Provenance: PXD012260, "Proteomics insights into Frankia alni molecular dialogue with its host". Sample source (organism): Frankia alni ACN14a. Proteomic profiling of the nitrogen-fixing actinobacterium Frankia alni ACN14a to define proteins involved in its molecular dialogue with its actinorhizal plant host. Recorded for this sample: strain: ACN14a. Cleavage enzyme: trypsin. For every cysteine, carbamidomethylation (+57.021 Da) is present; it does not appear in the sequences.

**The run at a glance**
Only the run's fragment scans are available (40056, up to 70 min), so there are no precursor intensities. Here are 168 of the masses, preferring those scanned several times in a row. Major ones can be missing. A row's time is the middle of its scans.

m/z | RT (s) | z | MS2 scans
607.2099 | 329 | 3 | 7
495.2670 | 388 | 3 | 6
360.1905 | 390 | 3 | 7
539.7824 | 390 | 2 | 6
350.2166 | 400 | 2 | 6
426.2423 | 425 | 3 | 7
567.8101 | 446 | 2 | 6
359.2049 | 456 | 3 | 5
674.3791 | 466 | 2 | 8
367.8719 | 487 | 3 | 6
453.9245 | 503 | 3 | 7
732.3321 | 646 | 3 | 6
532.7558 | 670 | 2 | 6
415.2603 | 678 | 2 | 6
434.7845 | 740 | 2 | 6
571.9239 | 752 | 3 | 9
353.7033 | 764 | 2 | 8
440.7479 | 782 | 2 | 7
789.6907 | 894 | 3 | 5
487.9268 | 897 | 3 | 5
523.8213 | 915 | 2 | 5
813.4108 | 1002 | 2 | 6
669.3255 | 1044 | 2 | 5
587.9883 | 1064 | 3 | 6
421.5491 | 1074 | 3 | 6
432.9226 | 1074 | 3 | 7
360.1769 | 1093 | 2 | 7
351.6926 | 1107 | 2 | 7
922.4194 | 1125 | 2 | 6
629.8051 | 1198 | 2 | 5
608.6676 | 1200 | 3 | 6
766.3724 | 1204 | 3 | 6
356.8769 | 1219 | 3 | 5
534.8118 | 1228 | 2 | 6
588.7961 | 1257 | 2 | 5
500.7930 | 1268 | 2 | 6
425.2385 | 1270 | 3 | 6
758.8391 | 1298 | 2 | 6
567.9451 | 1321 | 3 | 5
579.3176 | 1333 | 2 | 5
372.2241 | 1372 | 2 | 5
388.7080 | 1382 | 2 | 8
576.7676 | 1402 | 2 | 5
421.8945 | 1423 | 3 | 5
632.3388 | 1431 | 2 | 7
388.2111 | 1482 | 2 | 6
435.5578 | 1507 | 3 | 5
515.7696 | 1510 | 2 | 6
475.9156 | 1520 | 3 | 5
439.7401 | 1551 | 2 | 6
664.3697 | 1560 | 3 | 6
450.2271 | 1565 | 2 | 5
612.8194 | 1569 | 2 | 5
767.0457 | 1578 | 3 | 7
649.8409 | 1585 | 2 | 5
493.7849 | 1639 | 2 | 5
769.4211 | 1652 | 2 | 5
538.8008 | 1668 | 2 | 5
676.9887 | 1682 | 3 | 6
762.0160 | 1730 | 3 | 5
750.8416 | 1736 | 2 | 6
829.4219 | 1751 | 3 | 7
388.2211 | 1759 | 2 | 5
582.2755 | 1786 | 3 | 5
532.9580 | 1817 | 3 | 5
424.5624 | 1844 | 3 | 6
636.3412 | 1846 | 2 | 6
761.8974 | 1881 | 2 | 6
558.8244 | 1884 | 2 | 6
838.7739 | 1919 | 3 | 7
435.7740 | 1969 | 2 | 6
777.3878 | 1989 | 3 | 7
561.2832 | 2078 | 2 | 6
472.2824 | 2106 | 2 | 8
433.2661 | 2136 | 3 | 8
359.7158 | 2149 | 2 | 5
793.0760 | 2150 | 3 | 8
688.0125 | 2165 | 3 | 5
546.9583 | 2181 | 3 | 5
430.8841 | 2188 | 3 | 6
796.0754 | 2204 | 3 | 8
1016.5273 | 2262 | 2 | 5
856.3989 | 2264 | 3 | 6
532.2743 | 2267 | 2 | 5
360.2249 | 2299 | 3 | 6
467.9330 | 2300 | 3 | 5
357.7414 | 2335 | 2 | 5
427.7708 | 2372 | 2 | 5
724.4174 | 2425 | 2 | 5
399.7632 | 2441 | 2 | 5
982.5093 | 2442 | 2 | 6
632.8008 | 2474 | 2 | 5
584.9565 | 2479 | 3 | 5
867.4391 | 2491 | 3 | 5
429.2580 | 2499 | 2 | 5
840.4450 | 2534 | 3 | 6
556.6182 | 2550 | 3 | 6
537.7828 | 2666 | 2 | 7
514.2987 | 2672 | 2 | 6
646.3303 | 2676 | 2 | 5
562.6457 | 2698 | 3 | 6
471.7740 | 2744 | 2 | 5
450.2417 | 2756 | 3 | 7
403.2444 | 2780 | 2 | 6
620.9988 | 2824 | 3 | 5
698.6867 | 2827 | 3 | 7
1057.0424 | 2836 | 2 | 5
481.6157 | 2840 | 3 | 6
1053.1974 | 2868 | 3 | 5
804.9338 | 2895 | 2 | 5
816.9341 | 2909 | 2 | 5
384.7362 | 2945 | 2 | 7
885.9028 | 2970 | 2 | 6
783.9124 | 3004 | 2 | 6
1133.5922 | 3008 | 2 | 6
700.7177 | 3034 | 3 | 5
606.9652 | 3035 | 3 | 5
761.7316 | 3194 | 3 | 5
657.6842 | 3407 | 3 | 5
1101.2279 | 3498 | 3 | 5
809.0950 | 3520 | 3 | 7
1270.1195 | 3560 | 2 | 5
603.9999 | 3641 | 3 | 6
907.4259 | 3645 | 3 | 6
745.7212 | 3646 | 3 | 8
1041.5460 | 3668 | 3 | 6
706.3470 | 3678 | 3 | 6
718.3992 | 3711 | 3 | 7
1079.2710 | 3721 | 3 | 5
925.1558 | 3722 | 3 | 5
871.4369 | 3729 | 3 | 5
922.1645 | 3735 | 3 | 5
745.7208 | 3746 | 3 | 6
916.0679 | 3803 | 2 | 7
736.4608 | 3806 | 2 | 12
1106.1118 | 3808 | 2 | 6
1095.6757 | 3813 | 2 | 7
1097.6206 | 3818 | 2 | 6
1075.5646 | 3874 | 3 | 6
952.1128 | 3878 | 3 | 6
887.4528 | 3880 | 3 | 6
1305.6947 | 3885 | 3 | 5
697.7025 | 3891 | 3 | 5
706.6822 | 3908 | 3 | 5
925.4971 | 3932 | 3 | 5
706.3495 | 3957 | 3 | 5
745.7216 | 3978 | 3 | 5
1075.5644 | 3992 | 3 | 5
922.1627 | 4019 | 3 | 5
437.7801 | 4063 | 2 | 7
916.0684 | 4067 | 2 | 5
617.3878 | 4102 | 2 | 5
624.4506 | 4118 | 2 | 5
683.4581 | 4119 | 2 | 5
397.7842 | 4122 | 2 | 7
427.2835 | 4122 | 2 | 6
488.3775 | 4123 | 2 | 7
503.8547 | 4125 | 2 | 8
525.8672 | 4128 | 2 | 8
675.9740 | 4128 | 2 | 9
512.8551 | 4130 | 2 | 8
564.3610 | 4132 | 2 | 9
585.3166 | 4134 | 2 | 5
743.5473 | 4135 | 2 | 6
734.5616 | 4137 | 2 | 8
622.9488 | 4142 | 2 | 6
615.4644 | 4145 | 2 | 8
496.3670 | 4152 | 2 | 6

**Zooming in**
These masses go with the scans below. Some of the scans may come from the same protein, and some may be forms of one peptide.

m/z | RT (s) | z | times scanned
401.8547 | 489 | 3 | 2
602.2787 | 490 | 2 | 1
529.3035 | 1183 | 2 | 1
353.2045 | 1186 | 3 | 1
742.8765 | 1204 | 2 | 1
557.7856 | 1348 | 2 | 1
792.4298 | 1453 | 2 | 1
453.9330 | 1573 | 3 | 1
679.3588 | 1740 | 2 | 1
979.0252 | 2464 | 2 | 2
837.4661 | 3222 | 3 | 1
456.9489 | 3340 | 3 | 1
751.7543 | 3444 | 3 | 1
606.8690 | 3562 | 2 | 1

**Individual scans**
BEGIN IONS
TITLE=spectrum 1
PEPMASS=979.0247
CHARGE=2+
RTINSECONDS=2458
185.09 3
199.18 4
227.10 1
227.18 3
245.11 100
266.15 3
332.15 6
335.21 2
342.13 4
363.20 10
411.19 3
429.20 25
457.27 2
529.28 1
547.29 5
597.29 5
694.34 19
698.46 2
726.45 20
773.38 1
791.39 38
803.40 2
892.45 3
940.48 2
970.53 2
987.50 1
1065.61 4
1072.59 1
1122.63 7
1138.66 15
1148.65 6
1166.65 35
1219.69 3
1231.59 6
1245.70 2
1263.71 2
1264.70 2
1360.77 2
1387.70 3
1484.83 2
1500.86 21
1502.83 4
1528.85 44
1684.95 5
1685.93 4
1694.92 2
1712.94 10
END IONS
Rank 1: LITELRPGGQTPPPAPSPE
Conf.: 0.99
Source protein: Clp-family ATP-binding protease (FRAAL4431, Q0RHF5)
Fragment assignments: 185.09 (int PS), 199.18 (a2), 227.10 (y2-18), 227.18 (b2), 245.11 (y2), 266.15 (int PPA), 332.15 (y3), 363.20 (int PPPA), 411.19 (y4-18), 429.20 (y4), 457.27 (b4), 547.29 (int PPPAPS), 597.29 (y6), 694.34 (y7), 698.46 (a6), 726.45 (b6), 773.38 (y8-18), 791.39 (y8), 892.45 (y9), 1065.61 (b10), 1138.66 (a11), 1148.65 (b11-18), 1166.65 (b11), 1231.59 (y13), 1245.70 (b12-18), 1263.71 (b12), 1264.70 (b12+i), 1360.77 (b13), 1387.70 (y14), 1500.86 (a15), 1528.85 (b15), 1694.92 (b17-18), 1712.94 (b17)

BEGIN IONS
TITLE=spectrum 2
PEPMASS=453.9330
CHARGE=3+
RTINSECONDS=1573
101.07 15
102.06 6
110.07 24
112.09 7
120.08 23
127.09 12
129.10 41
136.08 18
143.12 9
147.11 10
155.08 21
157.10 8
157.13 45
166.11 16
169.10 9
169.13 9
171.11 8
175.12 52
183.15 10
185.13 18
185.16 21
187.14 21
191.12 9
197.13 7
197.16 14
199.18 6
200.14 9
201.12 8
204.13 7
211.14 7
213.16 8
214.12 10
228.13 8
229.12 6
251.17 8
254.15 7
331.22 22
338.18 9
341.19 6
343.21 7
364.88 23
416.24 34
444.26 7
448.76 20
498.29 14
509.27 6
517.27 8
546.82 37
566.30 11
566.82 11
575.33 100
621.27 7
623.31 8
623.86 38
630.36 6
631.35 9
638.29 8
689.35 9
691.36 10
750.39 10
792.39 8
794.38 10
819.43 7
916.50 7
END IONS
Rank 1: LPGPVVTLHDRR
Conf.: 0.99
Source protein: Stress protein (FRAAL5635, Q0RE44)
Fragment assignments: 110.07 (imm. H), 112.09 (imm. R-17), 166.11 (y2^2), 175.12 (y1), 183.15 (a2), 211.14 (b2), 254.15 (int GPV), 331.22 (y2), 364.88 (y9^3), 416.24 (y11^3), 448.76 (y7^2), 498.29 (y8^2), 546.82 (y9^2), 566.82 (y10-17^2), 575.33 (y10^2), 623.86 (y11^2)

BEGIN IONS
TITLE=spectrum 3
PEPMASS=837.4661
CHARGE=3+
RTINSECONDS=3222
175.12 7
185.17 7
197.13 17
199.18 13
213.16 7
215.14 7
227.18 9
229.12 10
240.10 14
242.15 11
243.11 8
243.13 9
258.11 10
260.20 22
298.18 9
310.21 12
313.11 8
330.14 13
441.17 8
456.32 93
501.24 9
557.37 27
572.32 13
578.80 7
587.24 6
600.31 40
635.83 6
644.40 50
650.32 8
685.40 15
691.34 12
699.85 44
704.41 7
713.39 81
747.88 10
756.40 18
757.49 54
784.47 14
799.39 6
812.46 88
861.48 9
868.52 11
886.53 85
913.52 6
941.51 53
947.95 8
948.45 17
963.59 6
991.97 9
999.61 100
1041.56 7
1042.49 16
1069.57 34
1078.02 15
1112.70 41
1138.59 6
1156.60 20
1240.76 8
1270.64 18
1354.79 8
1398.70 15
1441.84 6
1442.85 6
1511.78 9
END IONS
Rank 1: TRDQVIVEQSNQLLELSTPVIK
Conf.: 0.99
Source protein: Positive regulator of sigma-B (FRAAL1275, Q0RR85)
Fragment assignments: 185.17 (int VI-28), 197.13 (int PV), 199.18 (int LL-28), 213.16 (int VI), 227.18 (int LL), 229.12 (int VE), 240.10 (int EQ-18), 242.15 (int QL), 243.11 (int NQ), 258.11 (int EQ), 260.20 (y2), 298.18 (int TPV), 310.21 (int PVI), 330.14 (int QSN), 456.32 (y4), 501.24 (b4), 557.37 (y5), 572.32 (a5), 578.80 (b10^2), 600.31 (b5), 635.83 (b11^2), 644.40 (y6), 685.40 (a6), 691.34 (b12-17^2), 699.85 (b12^2), 713.39 (b6), 747.88 (b13-17^2), 756.40 (b13^2), 757.49 (y7), 784.47 (a7), 812.46 (b7), 868.52 (y8-18), 886.53 (y8), 941.51 (b8), 999.61 (y9), 1069.57 (b9), 1112.70 (y10), 1138.59 (b10-18), 1156.60 (b10), 1240.76 (y11), 1270.64 (b11), 1354.79 (y12), 1398.70 (b12), 1441.84 (y13), 1442.85 (y13+i), 1511.78 (b13)

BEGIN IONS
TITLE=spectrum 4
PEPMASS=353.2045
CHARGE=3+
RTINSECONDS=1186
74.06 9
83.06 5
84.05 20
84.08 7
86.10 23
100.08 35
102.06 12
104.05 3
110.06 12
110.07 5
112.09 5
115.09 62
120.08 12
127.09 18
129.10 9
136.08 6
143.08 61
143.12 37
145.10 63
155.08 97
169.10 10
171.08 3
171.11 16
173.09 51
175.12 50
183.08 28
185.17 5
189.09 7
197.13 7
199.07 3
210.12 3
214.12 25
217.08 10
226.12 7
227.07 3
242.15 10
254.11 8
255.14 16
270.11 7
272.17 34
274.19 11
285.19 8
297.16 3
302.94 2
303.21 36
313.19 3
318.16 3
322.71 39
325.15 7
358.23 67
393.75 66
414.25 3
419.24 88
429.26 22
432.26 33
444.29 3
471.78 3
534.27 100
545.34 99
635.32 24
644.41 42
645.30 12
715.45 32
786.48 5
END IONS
Rank 1: EAAAAVLEKR
Conf.: 0.99
Source protein: Positive regulator of sigma-B (FRAAL1275, Q0RR85)
Fragment assignments: 84.05 (imm. E-18), 84.08 (imm. K-17), 86.10 (imm. L/I), 102.06 (a1), 112.09 (imm. R-17), 115.09 (int AA-28), 143.08 (int AA), 143.12 (int AV-28), 171.11 (int AV), 173.09 (a2), 175.12 (y1), 183.08 (b2-18), 214.12 (int AAA), 242.15 (int AAV), 254.11 (b3-18), 303.21 (y2), 313.19 (int AAAV), 322.71 (y5^2), 325.15 (b4-18), 358.23 (y6^2), 393.75 (y7^2), 414.25 (y3-18), 429.26 (y8^2), 432.26 (y3), 545.34 (y4), 644.41 (y5), 715.45 (y6), 786.48 (y7)

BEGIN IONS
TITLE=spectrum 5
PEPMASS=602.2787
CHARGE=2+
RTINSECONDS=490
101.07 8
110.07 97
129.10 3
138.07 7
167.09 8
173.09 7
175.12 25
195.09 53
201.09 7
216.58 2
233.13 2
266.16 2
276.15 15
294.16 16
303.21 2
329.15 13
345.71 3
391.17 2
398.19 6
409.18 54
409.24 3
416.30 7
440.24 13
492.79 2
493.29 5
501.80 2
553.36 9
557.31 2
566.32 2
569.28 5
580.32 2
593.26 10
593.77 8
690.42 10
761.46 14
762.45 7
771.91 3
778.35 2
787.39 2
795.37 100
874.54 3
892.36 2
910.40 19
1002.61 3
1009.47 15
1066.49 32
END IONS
Rank 1: HGVDPEEAGHR
Conf.: 0.99
Source protein: Clp-family ATP-binding protease (FRAAL4431, Q0RHF5)
Fragment assignments: 110.07 (imm. H), 167.09 (a2), 173.09 (int EA-28), 175.12 (y1), 195.09 (b2), 201.09 (int EA), 266.16 (a3), 276.15 (b3-18), 294.16 (b3), 391.17 (b4-18), 398.19 (y7^2), 409.18 (b4), 440.24 (y4), 569.28 (y5), 593.77 (precursor-17^2), 778.35 (y7-17), 795.37 (y7), 910.40 (y8), 1009.47 (y9), 1066.49 (y10)

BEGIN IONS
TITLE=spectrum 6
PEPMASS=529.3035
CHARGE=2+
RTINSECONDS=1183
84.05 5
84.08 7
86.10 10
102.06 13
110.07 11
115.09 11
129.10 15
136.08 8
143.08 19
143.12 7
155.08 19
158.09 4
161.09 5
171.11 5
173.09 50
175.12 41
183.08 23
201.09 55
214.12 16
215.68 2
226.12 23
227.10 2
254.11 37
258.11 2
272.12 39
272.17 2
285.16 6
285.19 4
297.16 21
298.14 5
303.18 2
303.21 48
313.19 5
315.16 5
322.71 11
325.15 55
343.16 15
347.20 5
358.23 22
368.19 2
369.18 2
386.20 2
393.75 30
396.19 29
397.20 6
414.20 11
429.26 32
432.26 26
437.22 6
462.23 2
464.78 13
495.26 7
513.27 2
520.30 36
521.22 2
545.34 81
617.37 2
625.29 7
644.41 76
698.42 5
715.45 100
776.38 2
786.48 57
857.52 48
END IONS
The same neutral mass as scan 4, at another charge and at about the same time. The peaks in common include that scan's y4, y5, y5^2, y6, y6^2, y7, y7^2 and y8^2.
Rank 1: EAAAAVLEKR
Conf.: 0.99
Source protein: Positive regulator of sigma-B (FRAAL1275, Q0RR85)
Fragment assignments: 84.05 (imm. E-18), 84.08 (imm. K-17), 86.10 (imm. L/I), 102.06 (a1), 115.09 (int AA-28), 143.08 (int AA), 143.12 (int AV-28), 158.09 (y1-17), 171.11 (int AV), 173.09 (a2), 175.12 (y1), 183.08 (b2-18), 201.09 (b2), 214.12 (int AAA), 254.11 (b3-18), 272.12 (b3), 285.16 (int AAAA), 303.21 (y2), 313.19 (int AAAV), 315.16 (a4), 322.71 (y5^2), 325.15 (b4-18), 343.16 (b4), 358.23 (y6^2), 386.20 (a5), 393.75 (y7^2), 396.19 (b5-18), 414.20 (b5), 429.26 (y8^2), 432.26 (y3), 464.78 (y9^2), 495.26 (b6-18), 513.27 (b6), 520.30 (precursor-18^2), 545.34 (y4), 644.41 (y5), 698.42 (y6-17), 715.45 (y6), 786.48 (y7), 857.52 (y8)

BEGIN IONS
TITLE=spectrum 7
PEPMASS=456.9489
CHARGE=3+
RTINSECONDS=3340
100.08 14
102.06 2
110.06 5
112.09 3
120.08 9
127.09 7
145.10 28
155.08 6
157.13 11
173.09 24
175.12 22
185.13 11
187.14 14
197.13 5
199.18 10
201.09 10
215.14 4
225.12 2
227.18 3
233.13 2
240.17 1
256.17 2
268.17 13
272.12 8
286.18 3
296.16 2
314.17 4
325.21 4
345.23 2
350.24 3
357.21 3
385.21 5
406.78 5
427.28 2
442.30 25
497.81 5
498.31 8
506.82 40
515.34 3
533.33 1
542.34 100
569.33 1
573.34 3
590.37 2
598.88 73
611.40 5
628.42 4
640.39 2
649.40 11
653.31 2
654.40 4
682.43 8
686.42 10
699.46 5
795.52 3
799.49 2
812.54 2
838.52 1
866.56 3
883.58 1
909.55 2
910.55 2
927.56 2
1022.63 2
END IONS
Rank 1: ATLAEALALALRR
Conf.: 0.99
Source protein: Positive regulator of sigma-B (FRAAL1275, Q0RR85)
Fragment assignments: 102.06 (imm. E), 112.09 (imm. R-17), 145.10 (a2), 155.08 (b2-18), 157.13 (int LA-28), 173.09 (b2), 175.12 (y1), 185.13 (int LA), 187.14 (int TL-28), 197.13 (int TL-18), 201.09 (int AE), 215.14 (int TL), 256.17 (int ALA), 268.17 (b3-18), 272.12 (int AEA), 286.18 (b3), 296.16 (int LAE-18), 314.17 (int LAE), 350.24 (y6^2), 357.21 (b4), 385.21 (int LAEA), 406.78 (y7^2), 427.28 (y3-17), 442.30 (y8^2), 497.81 (y9-18^2), 498.31 (y4-17), 506.82 (y9^2), 515.34 (y4), 533.33 (y10-18^2), 542.34 (y10^2), 598.88 (y11^2), 611.40 (y5-17), 628.42 (y5), 640.39 (y12-18^2), 649.40 (y12^2), 682.43 (y6-17), 699.46 (y6), 795.52 (y7-17), 812.54 (y7), 866.56 (y8-17), 883.58 (y8)

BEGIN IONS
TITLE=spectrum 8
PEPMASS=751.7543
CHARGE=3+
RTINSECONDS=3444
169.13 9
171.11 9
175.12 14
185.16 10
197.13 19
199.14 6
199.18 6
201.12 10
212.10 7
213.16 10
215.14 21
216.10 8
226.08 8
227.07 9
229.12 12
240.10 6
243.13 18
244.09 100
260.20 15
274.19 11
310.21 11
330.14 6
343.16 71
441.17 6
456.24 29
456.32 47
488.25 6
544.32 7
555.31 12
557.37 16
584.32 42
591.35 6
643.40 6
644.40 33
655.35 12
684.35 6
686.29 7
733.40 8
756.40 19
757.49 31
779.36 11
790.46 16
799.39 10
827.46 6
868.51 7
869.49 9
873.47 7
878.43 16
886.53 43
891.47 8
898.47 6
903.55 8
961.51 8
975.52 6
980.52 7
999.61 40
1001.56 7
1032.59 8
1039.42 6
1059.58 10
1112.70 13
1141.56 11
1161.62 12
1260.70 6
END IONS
Compared with scan 3, the neutral mass is about 257.14 Da lighter. Shared peaks include scan 3's y2, y4, y5, y6, y7, y8, y9 and y10. Moved by the same mass: scan 3's b8 to 684.35 (b6 here), b12 to 1141.56 (b10 here).
Rank 1: DQVIVEQSNQLLELSTPVIK
Conf.: 0.90
Source protein: Positive regulator of sigma-B (FRAAL1275, Q0RR85)
Fragment assignments: 169.13 (int PV-28), 185.16 (int VI-28), 197.13 (int PV), 201.12 (int LS), 213.16 (int VI), 215.14 (int LE-28), 216.10 (a2), 226.08 (b2-18), 227.07 (b2-17), 229.12 (int VE), 243.13 (int LE), 244.09 (b2), 260.20 (y2), 310.21 (int PVI), 343.16 (b3), 456.24 (b4), 456.32 (y4), 555.31 (b5), 557.37 (y5), 644.40 (y6), 684.35 (b6), 757.49 (y7), 868.51 (y8-18), 886.53 (y8), 999.61 (y9), 1112.70 (y10), 1141.56 (b10)

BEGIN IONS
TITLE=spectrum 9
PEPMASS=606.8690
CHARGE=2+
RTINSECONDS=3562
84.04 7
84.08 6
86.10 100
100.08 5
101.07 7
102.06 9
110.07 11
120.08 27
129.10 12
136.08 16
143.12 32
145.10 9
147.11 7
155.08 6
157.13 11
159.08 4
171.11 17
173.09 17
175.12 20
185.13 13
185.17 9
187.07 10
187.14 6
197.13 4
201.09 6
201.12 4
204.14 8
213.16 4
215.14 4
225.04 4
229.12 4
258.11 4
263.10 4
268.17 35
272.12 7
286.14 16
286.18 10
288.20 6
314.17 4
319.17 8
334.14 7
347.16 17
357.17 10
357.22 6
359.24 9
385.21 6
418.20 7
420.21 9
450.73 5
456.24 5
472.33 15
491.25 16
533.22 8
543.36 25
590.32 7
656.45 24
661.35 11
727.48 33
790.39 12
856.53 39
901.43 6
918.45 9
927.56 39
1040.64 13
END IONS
Against scan 7, the neutral mass is about 156.10 Da lighter. The peaks in common include that scan's b2, b3 and y1. Shifted by that mass: scan 7's y4 to 359.24 (y3 here), y5 to 472.33 (y4 here), y6 to 543.36 (y5 here), y7 to 656.45 (y6 here), y8 to 727.48 (y7 here).
Rank 1: ATLAEALALALR
Conf.: 0.99
Source protein: Positive regulator of sigma-B (FRAAL1275, Q0RR85)
Fragment assignments: 84.04 (imm. E-18), 86.10 (imm. L/I), 102.06 (imm. E), 145.10 (a2), 155.08 (b2-18), 157.13 (int LA-28), 173.09 (b2), 175.12 (y1), 185.13 (int LA), 187.14 (int TL-28), 197.13 (int TL-18), 201.09 (int AE), 215.14 (int TL), 268.17 (b3-18), 272.12 (int AEA), 286.18 (b3), 288.20 (y2), 314.17 (int LAE), 359.24 (y3), 385.21 (int LAEA), 472.33 (y4), 543.36 (y5), 656.45 (y6), 727.48 (y7), 856.53 (y8), 927.56 (y9), 1040.64 (y10)
Apparently also in the isolation window: AVDAVFDAIQEAVASGEK (3+, m/z 607.31): 147.11 (y1), 171.11 (b2), 286.14 (b3), 420.21 (y4), 456.24 (b5), 491.25 (y5), 661.35 (y7), 790.39 (y8), 918.45 (y9)

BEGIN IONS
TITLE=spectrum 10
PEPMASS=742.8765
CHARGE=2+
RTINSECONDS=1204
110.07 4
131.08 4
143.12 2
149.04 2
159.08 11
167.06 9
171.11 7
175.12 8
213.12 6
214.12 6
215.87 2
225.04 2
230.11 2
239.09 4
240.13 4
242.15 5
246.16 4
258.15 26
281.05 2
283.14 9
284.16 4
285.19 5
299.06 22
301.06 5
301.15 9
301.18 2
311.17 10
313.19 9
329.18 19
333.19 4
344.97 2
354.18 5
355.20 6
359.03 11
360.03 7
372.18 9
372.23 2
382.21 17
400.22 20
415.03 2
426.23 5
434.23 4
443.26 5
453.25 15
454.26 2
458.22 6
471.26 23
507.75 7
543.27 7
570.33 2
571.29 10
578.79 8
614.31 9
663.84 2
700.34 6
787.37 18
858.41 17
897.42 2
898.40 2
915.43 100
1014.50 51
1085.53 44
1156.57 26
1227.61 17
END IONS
Rank 1: SAVAAAVGASEHTSAR
Conf.: 0.99
Source protein: Clp-family ATP-binding protease (FRAAL4431, Q0RHF5)
Fragment assignments: 110.07 (imm. H), 131.08 (a2), 143.12 (int AV-28), 159.08 (b2), 171.11 (int AV), 175.12 (y1), 214.12 (int AAA), 240.13 (b3-18), 242.15 (int AVA), 246.16 (y2), 258.15 (b3), 311.17 (b4-18), 313.19 (int AVAA), 329.18 (b4), 333.19 (y3), 382.21 (b5-18), 400.22 (b5), 434.23 (y4), 443.26 (a6), 453.25 (b6-18), 458.22 (y9^2), 471.26 (b6), 507.75 (y10^2), 543.27 (y11^2), 570.33 (b7), 571.29 (y5), 578.79 (y12^2), 614.31 (y13^2), 663.84 (y14^2), 700.34 (y6), 787.37 (y7), 858.41 (y8), 897.42 (y9-18), 898.40 (y9-17), 915.43 (y9), 1014.50 (y10), 1085.53 (y11), 1156.57 (y12), 1227.61 (y13)

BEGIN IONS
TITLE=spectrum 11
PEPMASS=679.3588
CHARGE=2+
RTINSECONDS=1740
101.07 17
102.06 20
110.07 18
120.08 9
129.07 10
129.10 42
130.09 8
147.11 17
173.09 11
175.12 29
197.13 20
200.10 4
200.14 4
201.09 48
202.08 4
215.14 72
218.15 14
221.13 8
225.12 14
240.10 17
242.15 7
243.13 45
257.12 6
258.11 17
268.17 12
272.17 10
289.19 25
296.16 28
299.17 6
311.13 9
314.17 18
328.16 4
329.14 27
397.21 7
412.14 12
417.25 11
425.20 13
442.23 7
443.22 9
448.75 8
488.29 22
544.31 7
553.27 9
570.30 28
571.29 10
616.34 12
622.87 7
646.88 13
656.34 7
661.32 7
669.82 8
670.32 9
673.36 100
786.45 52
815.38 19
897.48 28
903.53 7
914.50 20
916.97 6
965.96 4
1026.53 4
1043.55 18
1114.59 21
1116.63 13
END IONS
Rank 1: ELAEQLGQAQAAK via the M+1 peak
Conf.: 0.99
Source protein: Clp-family ATP-binding protease (FRAAL4431, Q0RHF5)
Fragment assignments: 101.07 (imm. Q), 102.06 (a1), 129.10 (y1-18), 130.09 (y1-17), 147.11 (y1), 173.09 (int AE-28), 200.10 (int QA), 200.14 (y2-18), 201.09 (int AE), 215.14 (a2), 218.15 (y2), 225.12 (b2-18), 240.10 (int EQ-18), 242.15 (int QL), 243.13 (b2), 257.12 (int GQA), 258.11 (int EQ), 289.19 (y3), 296.16 (b3-18), 299.17 (int QLG), 311.13 (int AEQ-18), 314.17 (b3), 328.16 (int QAQ), 329.14 (int AEQ), 417.25 (y4), 425.20 (b4-18), 442.23 (int LAEQ), 443.22 (b4), 488.29 (y5), 616.34 (y6), 656.34 (y7-17), 673.36 (y7), 786.45 (y8), 897.48 (y9-17), 914.50 (y9), 1026.53 (y10-17), 1043.55 (y10), 1114.59 (y11)

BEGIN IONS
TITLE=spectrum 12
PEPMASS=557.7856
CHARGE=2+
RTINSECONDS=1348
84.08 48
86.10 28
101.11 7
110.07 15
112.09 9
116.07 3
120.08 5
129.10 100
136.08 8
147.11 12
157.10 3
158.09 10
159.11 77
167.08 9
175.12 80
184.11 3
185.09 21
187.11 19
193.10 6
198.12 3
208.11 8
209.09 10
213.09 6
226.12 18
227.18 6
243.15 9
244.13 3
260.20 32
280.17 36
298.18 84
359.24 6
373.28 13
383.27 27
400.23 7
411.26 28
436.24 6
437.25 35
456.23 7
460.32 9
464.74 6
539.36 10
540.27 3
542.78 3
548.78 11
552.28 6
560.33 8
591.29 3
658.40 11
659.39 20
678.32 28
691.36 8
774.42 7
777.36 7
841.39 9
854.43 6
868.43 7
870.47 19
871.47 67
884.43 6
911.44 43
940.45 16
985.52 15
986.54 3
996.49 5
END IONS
Rank 1: SVGYRDYVR
Conf.: 0.99
Source protein: Positive regulator of sigma-B (FRAAL1275, Q0RR85)
Fragment assignments: 112.09 (imm. R-17), 136.08 (imm. Y), 158.09 (y1-17), 159.11 (a2), 175.12 (y1), 187.11 (b2), 226.12 (b3-18), 244.13 (b3), 437.25 (y3), 456.23 (y7-17^2), 464.74 (y7^2), 548.78 (precursor-18^2), 552.28 (y4), 678.32 (b6), 691.36 (y5-17), 841.39 (b7), 911.44 (y7-17), 940.45 (b8)

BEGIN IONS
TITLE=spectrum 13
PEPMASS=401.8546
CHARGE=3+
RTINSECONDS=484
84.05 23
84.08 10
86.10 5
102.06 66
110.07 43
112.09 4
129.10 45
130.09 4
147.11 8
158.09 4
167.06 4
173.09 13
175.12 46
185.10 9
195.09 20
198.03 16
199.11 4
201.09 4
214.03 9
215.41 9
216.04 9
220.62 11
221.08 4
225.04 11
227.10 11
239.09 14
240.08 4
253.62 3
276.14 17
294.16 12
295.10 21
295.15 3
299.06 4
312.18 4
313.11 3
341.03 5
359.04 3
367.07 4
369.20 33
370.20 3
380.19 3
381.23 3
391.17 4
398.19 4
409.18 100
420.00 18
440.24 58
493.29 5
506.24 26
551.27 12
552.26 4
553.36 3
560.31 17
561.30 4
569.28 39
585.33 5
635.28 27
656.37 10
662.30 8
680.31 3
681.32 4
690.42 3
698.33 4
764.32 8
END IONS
Same neutral mass as scan 5, in a different charge state and at about the same time. The peaks in common include scan 5's b2, b3, b4, y1, y4, y5 and y7^2.
Rank 1: HGVDPEEAGHR
Conf.: 0.99
Source protein: Clp-family ATP-binding protease (FRAAL4431, Q0RHF5)
Fragment assignments: 84.05 (imm. E-18), 102.06 (imm. E), 110.07 (imm. H), 112.09 (imm. R-17), 158.09 (y1-17), 173.09 (int EA-28), 175.12 (y1), 185.10 (y3^2), 195.09 (b2), 199.11 (int PE-28), 201.09 (int EA), 220.62 (y4^2), 227.10 (int PE), 253.62 (b5^2), 276.14 (y5-18^2), 294.16 (b3), 295.15 (y2-17), 312.18 (y2), 369.20 (y3), 391.17 (b4-18), 398.19 (y7^2), 409.18 (b4), 440.24 (y4), 506.24 (b5), 551.27 (y5-18), 552.26 (y5-17), 569.28 (y5), 635.28 (b6), 680.31 (y6-18), 698.33 (y6), 764.32 (b7)

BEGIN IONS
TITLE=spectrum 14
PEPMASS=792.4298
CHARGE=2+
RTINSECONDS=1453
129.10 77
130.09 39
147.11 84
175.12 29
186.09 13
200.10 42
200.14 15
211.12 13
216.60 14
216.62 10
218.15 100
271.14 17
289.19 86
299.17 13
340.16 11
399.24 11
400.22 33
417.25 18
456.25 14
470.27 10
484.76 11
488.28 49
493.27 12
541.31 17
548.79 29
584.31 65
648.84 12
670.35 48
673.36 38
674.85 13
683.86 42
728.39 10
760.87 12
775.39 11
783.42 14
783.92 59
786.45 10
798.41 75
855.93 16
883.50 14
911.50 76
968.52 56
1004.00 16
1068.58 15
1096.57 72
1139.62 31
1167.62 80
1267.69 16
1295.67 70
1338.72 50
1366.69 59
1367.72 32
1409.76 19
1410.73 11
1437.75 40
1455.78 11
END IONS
Rank 1: ARELAEQLGQAQAAK
Conf.: 0.99
Source protein: Clp-family ATP-binding protease (FRAAL4431, Q0RHF5)
Fragment assignments: 129.10 (y1-18), 130.09 (y1-17), 147.11 (y1), 186.09 (int GQ), 200.10 (int QA), 200.14 (y2-18), 211.12 (b2-17), 218.15 (y2), 271.14 (int AQA), 289.19 (y3), 299.17 (int QLG), 340.16 (b3-17), 399.24 (y4-18), 400.22 (y4-17), 417.25 (y4), 456.25 (b8^2), 470.27 (b4), 484.76 (b9^2), 488.28 (y5), 541.31 (b5), 548.79 (b10^2), 584.31 (b11^2), 670.35 (b6), 673.36 (y7), 674.85 (b13-18^2), 683.86 (b13^2), 783.42 (precursor-18^2), 783.92 (precursor-17^2), 786.45 (y8), 798.41 (b7), 883.50 (a8), 911.50 (b8), 968.52 (b9), 1068.58 (a10), 1096.57 (b10), 1139.62 (a11), 1167.62 (b11), 1295.67 (b12), 1338.72 (y13-18), 1366.69 (b13), 1409.76 (a14), 1437.75 (b14)

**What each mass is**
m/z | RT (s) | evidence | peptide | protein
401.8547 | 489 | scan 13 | HGVDPEEAGHR | Clp-family ATP-binding protease (Q0RHF5)
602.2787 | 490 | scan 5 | HGVDPEEAGHR | Clp-family ATP-binding protease (Q0RHF5)
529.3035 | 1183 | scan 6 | EAAAAVLEKR | Positive regulator of sigma-B (Q0RR85)
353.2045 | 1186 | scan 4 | EAAAAVLEKR | Positive regulator of sigma-B (Q0RR85)
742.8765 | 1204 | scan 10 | SAVAAAVGASEHTSAR | Clp-family ATP-binding protease (Q0RHF5)
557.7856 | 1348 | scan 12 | SVGYRDYVR | Positive regulator of sigma-B (Q0RR85)
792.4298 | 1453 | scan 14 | ARELAEQLGQAQAAK | Clp-family ATP-binding protease (Q0RHF5)
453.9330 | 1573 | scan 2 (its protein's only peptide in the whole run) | LPGPVVTLHDRR | Stress protein (Q0RE44) (rests on one peptide)
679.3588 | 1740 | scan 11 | ELAEQLGQAQAAK via the M+1 peak | Clp-family ATP-binding protease (Q0RHF5)
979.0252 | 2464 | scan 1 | LITELRPGGQTPPPAPSPE | Clp-family ATP-binding protease (Q0RHF5)
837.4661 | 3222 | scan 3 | TRDQVIVEQSNQLLELSTPVIK | Positive regulator of sigma-B (Q0RR85)
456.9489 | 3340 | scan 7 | ATLAEALALALRR | Positive regulator of sigma-B (Q0RR85)
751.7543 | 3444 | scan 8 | DQVIVEQSNQLLELSTPVIK | Positive regulator of sigma-B (Q0RR85)
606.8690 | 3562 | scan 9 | ATLAEALALALR | Positive regulator of sigma-B (Q0RR85)

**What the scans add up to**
- Scans 1, 5, 10, 11, 13 and 14: 5 peptides of Clp-family ATP-binding protease (FRAAL4431, Q0RHF5). These scans cover residues 32-47, 98-108, 140-154 and 183-201 of its 201 residues.
- Scans 3, 4, 6, 7, 8, 9 and 12: 6 peptides of Positive regulator of sigma-B (FRAAL1275, Q0RR85). These scans cover residues 103-121, 140-161 and 258-270 of its 285 residues.